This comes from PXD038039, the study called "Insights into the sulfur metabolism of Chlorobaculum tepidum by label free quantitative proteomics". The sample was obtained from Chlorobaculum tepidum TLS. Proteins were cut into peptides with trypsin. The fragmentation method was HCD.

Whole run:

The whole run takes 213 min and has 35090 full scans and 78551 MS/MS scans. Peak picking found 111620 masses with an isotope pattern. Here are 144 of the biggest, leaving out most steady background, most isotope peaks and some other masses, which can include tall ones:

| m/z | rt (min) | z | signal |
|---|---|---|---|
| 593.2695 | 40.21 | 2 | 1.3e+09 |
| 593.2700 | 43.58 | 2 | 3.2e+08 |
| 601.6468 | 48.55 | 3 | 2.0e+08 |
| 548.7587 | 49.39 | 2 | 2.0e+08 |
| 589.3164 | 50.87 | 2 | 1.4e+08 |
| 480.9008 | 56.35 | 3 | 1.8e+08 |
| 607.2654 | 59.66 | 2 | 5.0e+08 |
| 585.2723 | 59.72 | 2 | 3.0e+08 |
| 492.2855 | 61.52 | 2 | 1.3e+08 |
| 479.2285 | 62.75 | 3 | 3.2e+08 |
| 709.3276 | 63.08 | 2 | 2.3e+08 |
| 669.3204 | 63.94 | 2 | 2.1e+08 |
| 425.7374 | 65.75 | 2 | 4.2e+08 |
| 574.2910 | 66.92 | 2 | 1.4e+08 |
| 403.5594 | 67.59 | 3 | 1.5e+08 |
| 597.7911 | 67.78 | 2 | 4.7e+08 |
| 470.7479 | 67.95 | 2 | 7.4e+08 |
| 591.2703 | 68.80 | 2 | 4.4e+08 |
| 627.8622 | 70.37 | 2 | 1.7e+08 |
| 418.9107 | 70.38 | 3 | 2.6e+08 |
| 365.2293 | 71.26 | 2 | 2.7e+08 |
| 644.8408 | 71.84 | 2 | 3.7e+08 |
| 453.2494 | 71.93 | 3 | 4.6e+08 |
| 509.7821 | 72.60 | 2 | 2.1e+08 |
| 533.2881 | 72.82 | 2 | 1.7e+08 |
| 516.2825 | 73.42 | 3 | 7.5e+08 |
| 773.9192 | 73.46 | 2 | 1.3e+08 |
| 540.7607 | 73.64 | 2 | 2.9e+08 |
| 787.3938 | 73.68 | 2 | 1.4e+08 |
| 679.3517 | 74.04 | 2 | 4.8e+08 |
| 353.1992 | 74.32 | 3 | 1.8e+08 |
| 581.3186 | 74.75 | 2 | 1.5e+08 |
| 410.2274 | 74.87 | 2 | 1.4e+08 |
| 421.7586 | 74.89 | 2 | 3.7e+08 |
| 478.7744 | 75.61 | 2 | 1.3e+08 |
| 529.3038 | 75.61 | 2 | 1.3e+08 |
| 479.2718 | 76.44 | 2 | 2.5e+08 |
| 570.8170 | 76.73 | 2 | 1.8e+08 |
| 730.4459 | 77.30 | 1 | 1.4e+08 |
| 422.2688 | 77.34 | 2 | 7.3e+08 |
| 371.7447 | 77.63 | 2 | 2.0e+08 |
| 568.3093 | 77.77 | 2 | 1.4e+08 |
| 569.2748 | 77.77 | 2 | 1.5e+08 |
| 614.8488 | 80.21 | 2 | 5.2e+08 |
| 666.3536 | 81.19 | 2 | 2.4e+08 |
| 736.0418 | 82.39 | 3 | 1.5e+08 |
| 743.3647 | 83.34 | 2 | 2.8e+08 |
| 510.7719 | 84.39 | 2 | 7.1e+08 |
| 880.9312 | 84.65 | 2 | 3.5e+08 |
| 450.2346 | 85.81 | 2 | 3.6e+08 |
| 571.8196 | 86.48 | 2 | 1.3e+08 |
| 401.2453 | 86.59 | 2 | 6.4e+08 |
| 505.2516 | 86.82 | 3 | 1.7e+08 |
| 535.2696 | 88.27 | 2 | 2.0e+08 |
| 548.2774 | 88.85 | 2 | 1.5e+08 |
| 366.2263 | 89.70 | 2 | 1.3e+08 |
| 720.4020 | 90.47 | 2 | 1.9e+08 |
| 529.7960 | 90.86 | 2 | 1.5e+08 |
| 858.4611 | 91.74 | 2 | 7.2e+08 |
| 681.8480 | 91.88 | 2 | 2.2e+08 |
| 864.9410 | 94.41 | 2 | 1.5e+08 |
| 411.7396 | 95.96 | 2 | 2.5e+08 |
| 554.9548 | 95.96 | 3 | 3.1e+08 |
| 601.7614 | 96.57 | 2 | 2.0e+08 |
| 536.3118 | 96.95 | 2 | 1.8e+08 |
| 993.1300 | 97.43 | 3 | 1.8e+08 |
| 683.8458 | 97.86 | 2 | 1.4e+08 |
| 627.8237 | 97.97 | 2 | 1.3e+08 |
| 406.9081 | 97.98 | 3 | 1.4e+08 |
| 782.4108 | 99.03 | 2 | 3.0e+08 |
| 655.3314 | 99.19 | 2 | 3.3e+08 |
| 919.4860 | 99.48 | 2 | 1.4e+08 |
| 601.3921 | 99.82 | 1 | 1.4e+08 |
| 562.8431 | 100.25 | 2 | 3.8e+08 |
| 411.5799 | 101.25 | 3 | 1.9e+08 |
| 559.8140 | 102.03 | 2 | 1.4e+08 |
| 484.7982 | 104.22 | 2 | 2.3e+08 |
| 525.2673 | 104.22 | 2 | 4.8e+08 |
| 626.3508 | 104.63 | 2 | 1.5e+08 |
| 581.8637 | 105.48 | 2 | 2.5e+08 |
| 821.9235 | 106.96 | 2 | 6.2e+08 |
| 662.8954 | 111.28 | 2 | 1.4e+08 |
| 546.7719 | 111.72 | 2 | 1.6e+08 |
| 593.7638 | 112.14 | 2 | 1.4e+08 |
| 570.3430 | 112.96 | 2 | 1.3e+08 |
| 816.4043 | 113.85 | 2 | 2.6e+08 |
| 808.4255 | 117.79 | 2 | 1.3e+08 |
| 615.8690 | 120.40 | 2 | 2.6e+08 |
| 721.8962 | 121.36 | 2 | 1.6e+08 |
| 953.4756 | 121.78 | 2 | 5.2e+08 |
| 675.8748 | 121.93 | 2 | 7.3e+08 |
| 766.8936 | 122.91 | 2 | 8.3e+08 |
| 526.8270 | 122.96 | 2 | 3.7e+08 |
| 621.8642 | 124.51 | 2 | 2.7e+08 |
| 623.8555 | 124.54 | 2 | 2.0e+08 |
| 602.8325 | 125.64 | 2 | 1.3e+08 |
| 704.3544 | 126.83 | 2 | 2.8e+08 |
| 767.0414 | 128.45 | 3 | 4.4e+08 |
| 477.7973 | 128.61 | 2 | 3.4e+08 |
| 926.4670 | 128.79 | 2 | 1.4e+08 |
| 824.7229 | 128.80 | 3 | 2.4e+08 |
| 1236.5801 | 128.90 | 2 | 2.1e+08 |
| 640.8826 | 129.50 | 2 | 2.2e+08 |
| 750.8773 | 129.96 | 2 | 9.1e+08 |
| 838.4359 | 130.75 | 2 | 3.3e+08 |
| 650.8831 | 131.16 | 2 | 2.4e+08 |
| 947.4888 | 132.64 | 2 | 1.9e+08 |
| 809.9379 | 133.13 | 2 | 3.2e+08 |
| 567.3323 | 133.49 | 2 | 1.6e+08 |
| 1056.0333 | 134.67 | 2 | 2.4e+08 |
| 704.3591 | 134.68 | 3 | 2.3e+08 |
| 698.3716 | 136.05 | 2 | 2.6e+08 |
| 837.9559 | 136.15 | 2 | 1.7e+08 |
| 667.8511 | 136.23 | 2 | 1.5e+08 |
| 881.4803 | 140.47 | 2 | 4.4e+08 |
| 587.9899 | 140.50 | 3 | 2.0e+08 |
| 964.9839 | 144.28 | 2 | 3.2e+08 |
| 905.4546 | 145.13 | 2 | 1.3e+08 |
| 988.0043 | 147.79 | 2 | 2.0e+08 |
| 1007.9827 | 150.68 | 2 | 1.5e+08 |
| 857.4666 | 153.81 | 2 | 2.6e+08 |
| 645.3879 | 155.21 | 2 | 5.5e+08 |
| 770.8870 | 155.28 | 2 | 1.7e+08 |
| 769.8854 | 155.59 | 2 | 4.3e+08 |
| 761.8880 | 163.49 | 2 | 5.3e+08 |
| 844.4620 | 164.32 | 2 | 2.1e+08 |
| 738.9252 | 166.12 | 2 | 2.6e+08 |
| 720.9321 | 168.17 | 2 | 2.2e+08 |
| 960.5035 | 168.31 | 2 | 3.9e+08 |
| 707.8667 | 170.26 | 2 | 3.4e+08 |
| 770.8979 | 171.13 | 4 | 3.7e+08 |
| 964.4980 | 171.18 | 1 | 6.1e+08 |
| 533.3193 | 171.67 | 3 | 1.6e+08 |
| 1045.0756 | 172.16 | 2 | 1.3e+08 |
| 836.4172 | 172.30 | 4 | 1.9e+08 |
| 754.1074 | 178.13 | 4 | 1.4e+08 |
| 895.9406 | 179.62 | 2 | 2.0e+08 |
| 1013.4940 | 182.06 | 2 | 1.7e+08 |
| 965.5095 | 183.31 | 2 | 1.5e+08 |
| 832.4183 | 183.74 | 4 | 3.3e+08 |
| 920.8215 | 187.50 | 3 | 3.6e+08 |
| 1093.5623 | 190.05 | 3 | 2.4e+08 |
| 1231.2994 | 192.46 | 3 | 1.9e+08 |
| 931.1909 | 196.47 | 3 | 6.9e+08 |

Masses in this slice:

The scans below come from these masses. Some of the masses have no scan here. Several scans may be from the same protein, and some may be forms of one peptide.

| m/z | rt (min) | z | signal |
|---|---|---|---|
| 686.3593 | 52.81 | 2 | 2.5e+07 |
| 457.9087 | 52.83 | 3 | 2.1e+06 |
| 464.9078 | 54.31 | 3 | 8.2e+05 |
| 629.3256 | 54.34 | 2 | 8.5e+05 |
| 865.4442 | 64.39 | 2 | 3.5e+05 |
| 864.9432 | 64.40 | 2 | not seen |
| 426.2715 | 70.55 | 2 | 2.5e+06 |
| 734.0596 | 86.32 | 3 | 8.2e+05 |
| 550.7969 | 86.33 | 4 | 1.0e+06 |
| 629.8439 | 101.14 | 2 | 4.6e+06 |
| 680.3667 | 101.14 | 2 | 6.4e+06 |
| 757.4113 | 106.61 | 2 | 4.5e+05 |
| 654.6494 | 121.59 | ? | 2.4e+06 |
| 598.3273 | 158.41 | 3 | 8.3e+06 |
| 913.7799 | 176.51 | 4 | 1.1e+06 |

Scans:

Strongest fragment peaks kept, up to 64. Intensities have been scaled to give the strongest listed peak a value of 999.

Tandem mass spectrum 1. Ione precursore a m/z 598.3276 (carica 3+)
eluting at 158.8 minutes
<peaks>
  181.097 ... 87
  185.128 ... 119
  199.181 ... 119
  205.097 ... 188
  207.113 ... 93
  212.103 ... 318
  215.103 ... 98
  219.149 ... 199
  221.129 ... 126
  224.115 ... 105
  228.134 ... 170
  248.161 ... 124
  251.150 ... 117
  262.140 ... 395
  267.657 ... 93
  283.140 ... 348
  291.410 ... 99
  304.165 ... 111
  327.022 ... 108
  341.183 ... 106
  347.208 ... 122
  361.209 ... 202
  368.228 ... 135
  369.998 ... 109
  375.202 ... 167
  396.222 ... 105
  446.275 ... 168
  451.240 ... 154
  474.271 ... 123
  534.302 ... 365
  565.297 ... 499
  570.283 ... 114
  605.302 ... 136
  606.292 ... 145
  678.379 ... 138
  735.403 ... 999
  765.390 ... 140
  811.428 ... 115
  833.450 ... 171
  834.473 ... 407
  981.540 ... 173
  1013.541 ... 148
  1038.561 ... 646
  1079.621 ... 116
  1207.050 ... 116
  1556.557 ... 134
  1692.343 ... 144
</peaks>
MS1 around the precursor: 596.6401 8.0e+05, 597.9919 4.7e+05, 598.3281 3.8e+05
Call: VASTPNAIGFVGLGFVDK picked at isotope +1 (confidence 0.99)
Source protein: Phosphate-binding protein (CT0895, Q8KDZ9)
Fragment assignments: y2 at 262.140; y3 at 361.209; y5 at 565.297; y6 at 678.379; y7 at 735.403; y8 at 834.473; y9 at 981.540; y10 at 1038.561; b6 at 570.283; b9 at 811.428; b4-H2O at 341.183; AI internal at 185.128; GF internal at 205.097; PN internal at 212.103; VD internal at 215.103; GLG internal at 228.134; PNA internal at 283.140; GFV internal at 304.165; GLGF internal at 375.202; PNAI internal at 396.222

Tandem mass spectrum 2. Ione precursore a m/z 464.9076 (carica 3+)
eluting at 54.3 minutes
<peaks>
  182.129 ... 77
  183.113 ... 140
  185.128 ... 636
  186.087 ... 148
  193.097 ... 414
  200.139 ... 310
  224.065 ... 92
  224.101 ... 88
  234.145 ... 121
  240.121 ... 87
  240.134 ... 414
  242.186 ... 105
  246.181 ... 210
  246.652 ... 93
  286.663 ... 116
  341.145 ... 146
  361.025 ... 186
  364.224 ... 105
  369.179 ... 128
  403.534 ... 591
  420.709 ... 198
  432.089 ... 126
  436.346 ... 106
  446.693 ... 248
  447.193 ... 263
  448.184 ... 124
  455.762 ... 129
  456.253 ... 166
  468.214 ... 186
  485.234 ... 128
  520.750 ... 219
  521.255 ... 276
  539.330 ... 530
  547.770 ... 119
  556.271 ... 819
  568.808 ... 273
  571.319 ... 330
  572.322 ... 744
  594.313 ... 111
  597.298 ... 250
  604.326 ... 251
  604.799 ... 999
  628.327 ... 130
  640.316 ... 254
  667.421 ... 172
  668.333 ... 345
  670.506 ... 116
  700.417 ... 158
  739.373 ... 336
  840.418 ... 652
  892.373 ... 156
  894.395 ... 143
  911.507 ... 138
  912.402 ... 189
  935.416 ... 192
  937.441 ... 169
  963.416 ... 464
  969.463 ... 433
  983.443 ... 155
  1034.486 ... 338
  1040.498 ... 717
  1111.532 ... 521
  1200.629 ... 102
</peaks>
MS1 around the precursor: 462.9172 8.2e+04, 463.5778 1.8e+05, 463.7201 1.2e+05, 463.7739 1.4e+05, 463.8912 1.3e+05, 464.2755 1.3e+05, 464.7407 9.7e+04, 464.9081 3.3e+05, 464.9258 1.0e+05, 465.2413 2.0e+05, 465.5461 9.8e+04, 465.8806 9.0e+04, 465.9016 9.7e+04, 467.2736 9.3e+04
Call: no reliable match

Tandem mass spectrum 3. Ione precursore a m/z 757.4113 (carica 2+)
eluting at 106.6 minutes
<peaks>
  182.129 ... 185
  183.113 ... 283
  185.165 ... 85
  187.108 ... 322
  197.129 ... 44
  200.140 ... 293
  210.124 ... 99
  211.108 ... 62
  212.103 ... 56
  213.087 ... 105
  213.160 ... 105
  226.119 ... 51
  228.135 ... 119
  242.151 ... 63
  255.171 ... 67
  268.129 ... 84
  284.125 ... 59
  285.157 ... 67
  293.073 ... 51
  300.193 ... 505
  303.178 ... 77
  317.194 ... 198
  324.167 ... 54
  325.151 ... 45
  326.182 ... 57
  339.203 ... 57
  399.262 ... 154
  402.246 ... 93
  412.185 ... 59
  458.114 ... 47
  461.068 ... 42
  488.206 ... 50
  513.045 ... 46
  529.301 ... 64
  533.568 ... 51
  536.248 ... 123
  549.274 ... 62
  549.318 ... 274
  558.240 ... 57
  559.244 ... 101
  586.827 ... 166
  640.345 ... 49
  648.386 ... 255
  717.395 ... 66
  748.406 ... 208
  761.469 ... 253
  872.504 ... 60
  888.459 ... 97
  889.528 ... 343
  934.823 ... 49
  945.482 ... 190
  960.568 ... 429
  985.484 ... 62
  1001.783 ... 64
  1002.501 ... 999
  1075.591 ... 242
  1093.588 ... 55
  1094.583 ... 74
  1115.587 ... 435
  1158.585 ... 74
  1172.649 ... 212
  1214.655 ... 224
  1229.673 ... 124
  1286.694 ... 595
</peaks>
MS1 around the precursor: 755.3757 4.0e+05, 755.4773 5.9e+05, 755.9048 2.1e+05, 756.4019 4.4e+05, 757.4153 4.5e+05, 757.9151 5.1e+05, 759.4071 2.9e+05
Call: QVGGPN(deam)AQIVFVQR (confidence 0.99)
Source protein: Phosphate-binding protein (CT0895, Q8KDZ9)
Fragment assignments: y2 at 303.178; y3 at 402.246; y4 at 549.318; y5 at 648.386; y6 at 761.469; y7 at 889.528; y8 at 960.568; y9 at 1075.591; y10 at 1172.649; y10²⁺ at 586.827; y11 at 1229.673; y12 at 1286.694; b2 at 228.135; b3 at 285.157; y7-NH3 at 872.504; b2-H2O at 210.124; b2-NH3 at 211.108; b3-NH3 at 268.129; b4-H2O at 324.167; b4-NH3 at 325.151; b6-H2O at 536.248; a2 at 200.140; p-H2O²⁺ at 748.406; IV-CO internal at 185.165; GGP internal at 212.103; PN(deam) internal at 213.087; IV internal at 213.160; QI internal at 242.151; PN(deam)A internal at 284.125; PN(deam)AQ internal at 412.185

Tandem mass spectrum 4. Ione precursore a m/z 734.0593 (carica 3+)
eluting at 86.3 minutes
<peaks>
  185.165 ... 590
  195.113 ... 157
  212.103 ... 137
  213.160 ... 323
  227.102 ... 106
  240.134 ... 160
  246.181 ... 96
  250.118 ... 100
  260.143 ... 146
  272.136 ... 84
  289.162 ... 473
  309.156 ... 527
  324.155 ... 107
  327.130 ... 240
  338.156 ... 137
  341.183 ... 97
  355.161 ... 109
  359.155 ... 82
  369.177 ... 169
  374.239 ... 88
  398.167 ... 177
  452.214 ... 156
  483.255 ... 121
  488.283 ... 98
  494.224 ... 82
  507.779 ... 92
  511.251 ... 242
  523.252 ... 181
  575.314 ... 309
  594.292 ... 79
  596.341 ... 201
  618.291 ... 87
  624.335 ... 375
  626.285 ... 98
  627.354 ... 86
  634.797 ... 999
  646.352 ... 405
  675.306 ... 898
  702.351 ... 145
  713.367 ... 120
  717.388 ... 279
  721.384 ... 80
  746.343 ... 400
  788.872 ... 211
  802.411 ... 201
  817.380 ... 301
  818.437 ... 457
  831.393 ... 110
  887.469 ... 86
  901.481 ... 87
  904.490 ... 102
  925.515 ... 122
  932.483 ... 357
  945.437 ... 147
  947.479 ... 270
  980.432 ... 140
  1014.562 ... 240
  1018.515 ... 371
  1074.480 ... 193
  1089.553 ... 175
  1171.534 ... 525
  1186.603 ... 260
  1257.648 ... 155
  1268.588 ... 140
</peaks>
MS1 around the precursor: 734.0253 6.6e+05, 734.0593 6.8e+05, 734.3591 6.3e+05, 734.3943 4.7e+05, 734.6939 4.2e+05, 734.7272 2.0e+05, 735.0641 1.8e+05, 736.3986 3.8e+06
Call: LVMKDDKIAPAAETAASNGAVK (confidence 0.99)
Source protein: Phosphate-binding protein (CT0895, Q8KDZ9)
Fragment assignments: y2 at 246.181; y4 at 374.239; y5 at 488.283; y6 at 575.314; y7 at 646.352; y8 at 717.388; y9 at 818.437; y10 at 947.479; y11 at 1018.515; y12 at 1089.553; y13 at 1186.603; y14 at 1257.648; b2 at 213.160; b6 at 702.351; b9 at 1014.562; b12²⁺ at 627.354; b8-H2O at 925.515; a2 at 185.165; APA internal at 240.134; KDD internal at 359.155; PAAE internal at 369.177
Likely interfering peptide: LPNDALPPNPPEQAAPSSDNR, 3+, precursor 734.03. Ions: y2 at 289.162; b5 at 511.251; b6 at 624.335; y6 at 675.306; b7 at 721.384; y7 at 746.343; y8 at 817.380; b9 at 932.483; y9 at 945.437; y10 at 1074.480; y11 at 1171.534; y12 at 1268.588

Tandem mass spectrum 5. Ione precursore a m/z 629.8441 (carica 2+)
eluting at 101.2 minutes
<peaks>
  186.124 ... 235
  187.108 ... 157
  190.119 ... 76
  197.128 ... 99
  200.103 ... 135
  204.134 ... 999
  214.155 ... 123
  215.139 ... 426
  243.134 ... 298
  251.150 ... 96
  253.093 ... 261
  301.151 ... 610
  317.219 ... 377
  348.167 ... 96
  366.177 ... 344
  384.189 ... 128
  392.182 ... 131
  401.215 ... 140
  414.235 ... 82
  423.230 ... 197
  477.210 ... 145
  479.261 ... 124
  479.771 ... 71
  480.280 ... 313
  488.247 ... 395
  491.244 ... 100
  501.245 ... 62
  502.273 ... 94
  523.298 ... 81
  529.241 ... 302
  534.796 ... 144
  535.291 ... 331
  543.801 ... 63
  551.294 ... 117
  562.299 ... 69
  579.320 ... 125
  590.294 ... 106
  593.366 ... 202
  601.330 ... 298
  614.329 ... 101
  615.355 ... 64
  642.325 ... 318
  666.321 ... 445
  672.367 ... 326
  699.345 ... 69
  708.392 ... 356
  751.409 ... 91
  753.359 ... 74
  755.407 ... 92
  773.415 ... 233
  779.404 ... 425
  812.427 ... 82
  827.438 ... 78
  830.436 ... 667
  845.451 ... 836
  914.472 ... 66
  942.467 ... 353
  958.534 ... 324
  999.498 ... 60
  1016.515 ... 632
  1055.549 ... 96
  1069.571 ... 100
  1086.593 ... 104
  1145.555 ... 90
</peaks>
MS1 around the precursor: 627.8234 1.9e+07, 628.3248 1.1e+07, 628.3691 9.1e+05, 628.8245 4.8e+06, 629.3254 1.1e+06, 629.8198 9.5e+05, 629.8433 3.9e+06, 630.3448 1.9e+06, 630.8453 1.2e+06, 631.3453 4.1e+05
Call: TAQIHDIYLGK (confidence 0.99)
Source protein: Phosphate-binding protein (CT0895, Q8KDZ9)
Fragment assignments: y2 at 204.134; y3 at 317.219; y4 at 480.280; y5 at 593.366; y6 at 708.392; y7 at 845.451; y7²⁺ at 423.230; y8 at 958.534; y8²⁺ at 479.771; y9 at 1086.593; y9²⁺ at 543.801; y10²⁺ at 579.320; b3 at 301.151; b4 at 414.235; b5 at 551.294; b6 at 666.321; b7 at 779.404; b8 at 942.467; b9 at 1055.549; y2-H2O at 186.124; y2-NH3 at 187.108; y7-H2O at 827.438; y9-NH3 at 1069.571; y9-H2O²⁺ at 534.796; y9-NH3²⁺ at 535.291; a5 at 523.298; a7 at 751.409; a8 at 914.472; AQ internal at 200.103; IH internal at 251.150; HD internal at 253.093; IHD internal at 366.177; DIY internal at 392.182; IHDI internal at 479.261; HDIY internal at 529.241

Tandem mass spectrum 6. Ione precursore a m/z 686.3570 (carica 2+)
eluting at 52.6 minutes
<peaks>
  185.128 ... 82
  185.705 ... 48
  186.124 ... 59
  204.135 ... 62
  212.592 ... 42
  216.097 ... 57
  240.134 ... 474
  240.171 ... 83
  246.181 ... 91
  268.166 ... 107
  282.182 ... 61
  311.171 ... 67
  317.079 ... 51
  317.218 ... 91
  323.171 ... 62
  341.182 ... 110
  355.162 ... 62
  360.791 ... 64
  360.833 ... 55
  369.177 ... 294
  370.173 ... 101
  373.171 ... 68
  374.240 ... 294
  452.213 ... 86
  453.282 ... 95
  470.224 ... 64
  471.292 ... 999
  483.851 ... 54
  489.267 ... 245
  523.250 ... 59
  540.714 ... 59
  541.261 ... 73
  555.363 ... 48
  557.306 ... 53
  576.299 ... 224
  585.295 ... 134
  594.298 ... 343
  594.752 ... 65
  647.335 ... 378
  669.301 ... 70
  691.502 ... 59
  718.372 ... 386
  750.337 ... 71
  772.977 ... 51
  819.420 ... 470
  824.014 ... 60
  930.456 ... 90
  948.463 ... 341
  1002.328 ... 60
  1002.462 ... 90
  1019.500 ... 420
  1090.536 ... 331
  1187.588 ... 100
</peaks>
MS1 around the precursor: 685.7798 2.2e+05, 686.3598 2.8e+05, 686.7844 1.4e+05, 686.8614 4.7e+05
Call: IAPAAETAASN(deam)GAVK (confidence 0.99)
Source protein: Phosphate-binding protein (CT0895, Q8KDZ9)
Fragment assignments: y2 at 246.181; y3 at 317.218; y4 at 374.240; y5 at 489.267; y6 at 576.299; y7 at 647.335; y8 at 718.372; y9 at 819.420; y10 at 948.463; y11 at 1019.500; y12 at 1090.536; y13 at 1187.588; y13²⁺ at 594.298; b2 at 185.128; b3 at 282.182; y10-H2O at 930.456; y13-H2O²⁺ at 585.295; APA internal at 240.134; APAA internal at 311.171; PAAE internal at 369.177; AAET internal at 373.171; PAAET internal at 470.224; PAAETA internal at 541.261

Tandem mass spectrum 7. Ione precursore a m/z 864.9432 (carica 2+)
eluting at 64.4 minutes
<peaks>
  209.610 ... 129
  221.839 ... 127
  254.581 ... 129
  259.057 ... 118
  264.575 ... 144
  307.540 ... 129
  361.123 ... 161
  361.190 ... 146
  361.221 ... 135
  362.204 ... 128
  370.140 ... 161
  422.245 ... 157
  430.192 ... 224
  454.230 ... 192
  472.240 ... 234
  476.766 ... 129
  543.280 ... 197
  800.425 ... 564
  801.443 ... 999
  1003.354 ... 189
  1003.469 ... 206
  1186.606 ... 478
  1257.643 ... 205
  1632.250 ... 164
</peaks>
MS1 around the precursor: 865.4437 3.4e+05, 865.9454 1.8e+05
Relative to scan 4, this peptide measures about 471.28 Da lighter. Shared peaks include scan 4's y13 and y14. Moved by the same mass: that scan's b9 to 543.280 (b5 here).
Call: DDKIAPAAETAASNGAVK (confidence 0.60); another sequence or form (confidence 0.40)
Source protein: Phosphate-binding protein (CT0895, Q8KDZ9), if the peptide is right
Fragment assignments: y13 at 1186.606; y14 at 1257.643; b4 at 472.240; b5 at 543.280; y9-H2O at 800.425; b4-H2O at 454.230

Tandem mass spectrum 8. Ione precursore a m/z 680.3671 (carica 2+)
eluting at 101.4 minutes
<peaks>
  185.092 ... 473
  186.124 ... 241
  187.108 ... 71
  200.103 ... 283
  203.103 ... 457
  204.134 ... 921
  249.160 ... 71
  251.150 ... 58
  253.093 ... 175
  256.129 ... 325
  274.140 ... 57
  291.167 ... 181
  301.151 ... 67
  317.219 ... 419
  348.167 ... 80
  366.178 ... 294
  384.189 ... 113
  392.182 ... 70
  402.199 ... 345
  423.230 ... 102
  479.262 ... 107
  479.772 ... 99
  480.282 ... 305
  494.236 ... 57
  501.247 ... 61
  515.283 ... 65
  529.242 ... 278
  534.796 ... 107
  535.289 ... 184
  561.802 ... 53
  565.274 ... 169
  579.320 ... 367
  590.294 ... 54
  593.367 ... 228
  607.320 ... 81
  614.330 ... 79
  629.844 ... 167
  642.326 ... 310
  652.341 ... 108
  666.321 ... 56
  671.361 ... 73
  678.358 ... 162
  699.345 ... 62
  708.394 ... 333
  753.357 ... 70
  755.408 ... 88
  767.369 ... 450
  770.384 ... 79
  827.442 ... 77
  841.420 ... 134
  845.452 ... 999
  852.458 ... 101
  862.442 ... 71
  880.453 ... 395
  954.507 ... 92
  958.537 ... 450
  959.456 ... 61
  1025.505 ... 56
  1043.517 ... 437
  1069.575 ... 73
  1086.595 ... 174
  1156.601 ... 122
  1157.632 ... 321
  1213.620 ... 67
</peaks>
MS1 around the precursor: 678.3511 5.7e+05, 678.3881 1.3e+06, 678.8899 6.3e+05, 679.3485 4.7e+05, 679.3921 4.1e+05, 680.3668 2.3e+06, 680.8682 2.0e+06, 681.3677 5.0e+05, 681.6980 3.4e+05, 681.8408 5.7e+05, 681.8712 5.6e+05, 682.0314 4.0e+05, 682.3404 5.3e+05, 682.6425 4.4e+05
Relative to scan 5, this peptide measures about 101.05 Da heavier. The two peak together, so the shorter may have broken off the longer in the ion source. Shared peaks include that scan's y5, y6, y7, y7²⁺, y8, y8²⁺, y9 and y10²⁺. Moved by the same mass: scan 5's b3 to 402.199 (b4 here), b4 to 515.283 (b5 here), b5 to 652.341 (b6 here), b6 to 767.369 (b7 here), b7 to 880.453 (b8 here).
Call: TTAQIHDIYLGK (confidence 0.99)
Source protein: Phosphate-binding protein (CT0895, Q8KDZ9)
Fragment assignments: y2 at 204.134; y3 at 317.219; y4 at 480.282; y5 at 593.367; y6 at 708.394; y7 at 845.452; y7²⁺ at 423.230; y8 at 958.537; y8²⁺ at 479.772; y9 at 1086.595; y10 at 1157.632; y10²⁺ at 579.320; y11²⁺ at 629.844; b2 at 203.103; b3 at 274.140; b4 at 402.199; b5 at 515.283; b6 at 652.341; b7 at 767.369; b7²⁺ at 384.189; b8 at 880.453; b9 at 1043.517; b10 at 1156.601; b11 at 1213.620; b11²⁺ at 607.320; y2-H2O at 186.124; y2-NH3 at 187.108; y7-H2O at 827.442; y9-NH3 at 1069.575; y9-H2O²⁺ at 534.796; y9-NH3²⁺ at 535.289; b2-H2O at 185.092; b3-H2O at 256.129; b8-H2O at 862.442; b9-H2O at 1025.505; a8 at 852.458; p-H2O²⁺ at 671.361; AQ internal at 200.103; IH internal at 251.150; HD internal at 253.093; TAQ internal at 301.151; IHD internal at 366.178; DIY internal at 392.182; IHDI internal at 479.262; QIHD internal at 494.236; HDIY internal at 529.242

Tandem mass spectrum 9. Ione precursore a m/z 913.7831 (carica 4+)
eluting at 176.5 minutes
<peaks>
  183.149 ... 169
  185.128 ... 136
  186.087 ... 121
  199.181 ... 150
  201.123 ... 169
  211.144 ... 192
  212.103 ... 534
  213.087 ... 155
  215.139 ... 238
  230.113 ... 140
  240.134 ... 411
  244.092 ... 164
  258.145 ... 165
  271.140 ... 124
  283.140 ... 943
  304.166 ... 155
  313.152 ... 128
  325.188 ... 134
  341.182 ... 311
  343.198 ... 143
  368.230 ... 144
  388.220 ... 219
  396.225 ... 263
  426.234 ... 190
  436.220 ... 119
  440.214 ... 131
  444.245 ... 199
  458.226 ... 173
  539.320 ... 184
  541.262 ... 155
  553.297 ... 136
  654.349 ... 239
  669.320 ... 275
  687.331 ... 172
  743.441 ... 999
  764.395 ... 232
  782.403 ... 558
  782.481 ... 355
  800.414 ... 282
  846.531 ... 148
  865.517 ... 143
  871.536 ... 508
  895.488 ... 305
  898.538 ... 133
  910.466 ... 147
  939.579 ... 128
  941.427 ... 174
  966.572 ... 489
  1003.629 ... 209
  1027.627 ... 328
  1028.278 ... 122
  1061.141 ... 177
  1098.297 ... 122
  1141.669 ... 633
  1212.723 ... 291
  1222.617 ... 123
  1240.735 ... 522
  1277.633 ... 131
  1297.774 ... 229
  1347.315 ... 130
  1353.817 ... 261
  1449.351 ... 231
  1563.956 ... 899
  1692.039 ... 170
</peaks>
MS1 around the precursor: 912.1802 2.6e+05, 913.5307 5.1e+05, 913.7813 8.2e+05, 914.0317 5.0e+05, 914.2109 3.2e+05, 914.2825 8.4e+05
Call: VASTPNAIGFVGLGFVDKSVKPLIVNGVKPSIATVR picked at isotope +1 (confidence 0.90)
Source protein: Phosphate-binding protein (CT0895, Q8KDZ9)
Fragment assignments: y7 at 743.441; y8 at 871.536; y10 at 1027.627; y11 at 1141.669; y12 at 1240.735; y13 at 1353.817; y15 at 1563.956; y15²⁺ at 782.481; y16 at 1692.039; y16²⁺ at 846.531; y18²⁺ at 939.579; y19²⁺ at 1003.629; y20²⁺ at 1061.141; y23²⁺ at 1212.723; y25²⁺ at 1297.774; y25³⁺ at 865.517; y26²⁺ at 1347.315; y26³⁺ at 898.538; y28²⁺ at 1449.351; y28³⁺ at 966.572; b3 at 258.145; b3-H2O at 240.134; b4-H2O at 341.182; PL-CO internal at 183.149; AI internal at 185.128; NA internal at 186.087; SI internal at 201.123; PL internal at 211.144; PN internal at 212.103; VNG internal at 271.140; PNA internal at 283.140; GFV internal at 304.166; TPN internal at 313.152; VDK internal at 343.198; PNAI internal at 396.225

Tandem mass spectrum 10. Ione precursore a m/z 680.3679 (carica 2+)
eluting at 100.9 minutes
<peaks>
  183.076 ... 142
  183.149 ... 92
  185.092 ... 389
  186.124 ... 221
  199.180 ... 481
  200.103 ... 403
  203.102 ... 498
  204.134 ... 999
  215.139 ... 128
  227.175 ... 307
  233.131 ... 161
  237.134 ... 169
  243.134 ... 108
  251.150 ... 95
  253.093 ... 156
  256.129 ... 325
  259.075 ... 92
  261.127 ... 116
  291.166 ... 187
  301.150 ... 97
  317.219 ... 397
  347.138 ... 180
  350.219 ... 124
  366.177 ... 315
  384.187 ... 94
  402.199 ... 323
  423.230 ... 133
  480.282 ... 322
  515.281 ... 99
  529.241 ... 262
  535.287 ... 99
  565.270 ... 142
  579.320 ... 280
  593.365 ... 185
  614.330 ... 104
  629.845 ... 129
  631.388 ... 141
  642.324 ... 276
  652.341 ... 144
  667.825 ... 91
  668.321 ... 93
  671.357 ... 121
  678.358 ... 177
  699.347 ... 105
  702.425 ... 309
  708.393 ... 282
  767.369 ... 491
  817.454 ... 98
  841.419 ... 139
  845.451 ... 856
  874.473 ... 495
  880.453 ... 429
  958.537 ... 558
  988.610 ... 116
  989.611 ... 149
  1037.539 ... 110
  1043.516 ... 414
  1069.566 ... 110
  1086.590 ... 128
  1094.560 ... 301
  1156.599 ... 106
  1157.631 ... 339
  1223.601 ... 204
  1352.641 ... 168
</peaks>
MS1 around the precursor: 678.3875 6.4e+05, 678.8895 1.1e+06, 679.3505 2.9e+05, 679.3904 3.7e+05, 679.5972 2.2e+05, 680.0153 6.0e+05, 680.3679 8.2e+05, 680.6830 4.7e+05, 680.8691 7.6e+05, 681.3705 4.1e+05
Same precursor as scan 8. Shared peaks include scan 8's y6, y7, y7²⁺, y8, y9, y10, y10²⁺ and y11²⁺.
Call: TTAQIHDIYLGK (confidence 0.99)
Source protein: Phosphate-binding protein (CT0895, Q8KDZ9)
Fragment assignments: y2 at 204.134; y3 at 317.219; y4 at 480.282; y5 at 593.365; y6 at 708.393; y7 at 845.451; y7²⁺ at 423.230; y8 at 958.537; y9 at 1086.590; y10 at 1157.631; y10²⁺ at 579.320; y11²⁺ at 629.845; b2 at 203.102; b4 at 402.199; b5 at 515.281; b6 at 652.341; b7 at 767.369; b7²⁺ at 384.187; b8 at 880.453; b9 at 1043.516; b10 at 1156.599; y2-H2O at 186.124; y9-NH3 at 1069.566; y9-NH3²⁺ at 535.287; b2-H2O at 185.092; b3-H2O at 256.129; p-H2O²⁺ at 671.357; AQ internal at 200.103; IH internal at 251.150; HD internal at 253.093; TAQ internal at 301.150; IHD internal at 366.177; HDIY internal at 529.241

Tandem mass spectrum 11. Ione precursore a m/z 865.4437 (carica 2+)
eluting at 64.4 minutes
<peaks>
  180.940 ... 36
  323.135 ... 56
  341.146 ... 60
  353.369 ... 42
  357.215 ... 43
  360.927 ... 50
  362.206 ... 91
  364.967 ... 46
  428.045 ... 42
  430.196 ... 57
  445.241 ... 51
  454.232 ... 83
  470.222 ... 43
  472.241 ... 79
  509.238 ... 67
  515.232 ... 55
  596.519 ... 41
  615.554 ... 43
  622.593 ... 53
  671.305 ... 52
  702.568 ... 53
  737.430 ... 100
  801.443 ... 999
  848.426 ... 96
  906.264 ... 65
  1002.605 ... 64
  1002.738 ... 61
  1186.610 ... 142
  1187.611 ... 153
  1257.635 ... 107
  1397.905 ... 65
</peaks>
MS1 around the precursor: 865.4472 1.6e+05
Call: DDKIAPAAETAASNGAVK picked at isotope +1 (confidence 0.60); another sequence or form (confidence 0.40)
Source protein: Phosphate-binding protein (CT0895, Q8KDZ9), if the peptide is right
Fragment assignments: y13 at 1186.610; y14 at 1257.635; b4 at 472.241; y4-NH3 at 357.215; b3-H2O at 341.146; b4-H2O at 454.232; y13 iso1 at 1187.611

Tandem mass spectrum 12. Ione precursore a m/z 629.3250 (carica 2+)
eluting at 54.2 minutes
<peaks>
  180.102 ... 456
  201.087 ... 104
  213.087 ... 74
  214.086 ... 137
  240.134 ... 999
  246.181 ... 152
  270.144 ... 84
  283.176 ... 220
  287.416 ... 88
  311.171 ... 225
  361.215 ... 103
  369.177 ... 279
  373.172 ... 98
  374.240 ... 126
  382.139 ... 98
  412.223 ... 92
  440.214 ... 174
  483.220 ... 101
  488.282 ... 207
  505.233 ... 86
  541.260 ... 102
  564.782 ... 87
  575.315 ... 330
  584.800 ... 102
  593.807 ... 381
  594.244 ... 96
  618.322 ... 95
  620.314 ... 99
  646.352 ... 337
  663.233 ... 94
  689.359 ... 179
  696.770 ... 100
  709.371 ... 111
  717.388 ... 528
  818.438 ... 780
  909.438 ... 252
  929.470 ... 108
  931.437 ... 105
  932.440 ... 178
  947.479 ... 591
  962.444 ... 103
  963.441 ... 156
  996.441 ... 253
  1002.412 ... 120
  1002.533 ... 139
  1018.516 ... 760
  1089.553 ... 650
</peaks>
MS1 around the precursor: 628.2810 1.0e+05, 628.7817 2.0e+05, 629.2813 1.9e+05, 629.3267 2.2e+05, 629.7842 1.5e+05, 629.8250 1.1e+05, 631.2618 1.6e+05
Against scan 4, this peptide measures about 942.52 Da lighter. Recurring here: that scan's y5, y6, y7, y8, y9, y10, y11 and y12.
Call: APAAETAASNGAVK (confidence 0.99)
Source protein: Phosphate-binding protein (CT0895, Q8KDZ9)
Fragment assignments: y2 at 246.181; y4 at 374.240; y5 at 488.282; y6 at 575.315; y7 at 646.352; y8 at 717.388; y9 at 818.438; y10 at 947.479; y11 at 1018.516; y12 at 1089.553; y13²⁺ at 593.807; b3 at 240.134; b4 at 311.171; b5 at 440.214; b6 at 541.260; y10-H2O at 929.470; y13-H2O²⁺ at 584.800; a4 at 283.176; p-H2O²⁺ at 620.314; AE internal at 201.087; PAAE internal at 369.177; AAET internal at 373.172

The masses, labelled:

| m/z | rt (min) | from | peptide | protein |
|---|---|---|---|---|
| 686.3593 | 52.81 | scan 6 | IAPAAETAASN(deam)GAVK | Phosphate-binding protein (Q8KDZ9) |
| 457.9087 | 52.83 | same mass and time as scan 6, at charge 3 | IAPAAETAASN(deam)GAVK | Phosphate-binding protein (Q8KDZ9) |
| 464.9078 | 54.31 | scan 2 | unknown | - |
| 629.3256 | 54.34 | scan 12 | APAAETAASNGAVK | Phosphate-binding protein (Q8KDZ9) |
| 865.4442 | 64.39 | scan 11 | DDKIAPAAETAASNGAVK picked at isotope +1 (uncertain) | Phosphate-binding protein (Q8KDZ9), if the peptide is right |
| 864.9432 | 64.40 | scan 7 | DDKIAPAAETAASNGAVK (uncertain) | Phosphate-binding protein (Q8KDZ9), if the peptide is right |
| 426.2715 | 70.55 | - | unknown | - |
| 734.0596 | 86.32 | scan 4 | LVMKDDKIAPAAETAASNGAVK | Phosphate-binding protein (Q8KDZ9) |
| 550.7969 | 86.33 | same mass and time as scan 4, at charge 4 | LVMKDDKIAPAAETAASNGAVK | Phosphate-binding protein (Q8KDZ9) |
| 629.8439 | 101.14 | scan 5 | TAQIHDIYLGK | Phosphate-binding protein (Q8KDZ9) |
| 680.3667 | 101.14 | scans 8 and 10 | TTAQIHDIYLGK | Phosphate-binding protein (Q8KDZ9) |
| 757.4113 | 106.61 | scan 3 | QVGGPN(deam)AQIVFVQR | Phosphate-binding protein (Q8KDZ9) |
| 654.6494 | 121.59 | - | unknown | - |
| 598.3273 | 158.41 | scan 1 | VASTPNAIGFVGLGFVDK picked at isotope +1 | Phosphate-binding protein (Q8KDZ9) |
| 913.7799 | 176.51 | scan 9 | VASTPNAIGFVGLGFVDKSVKPLIVNGVKPSIATVR picked at isotope +1 | Phosphate-binding protein (Q8KDZ9) |

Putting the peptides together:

- Scans 1, 3, 4, 5, 6, 8, 9, 10 and 12: 8 peptides of Phosphate-binding protein (CT0895, Q8KDZ9). These scans cover residues 122-133, 139-152, 165-186 and 189-224 of its 270 residues. Scans 7 and 11 may belong here too.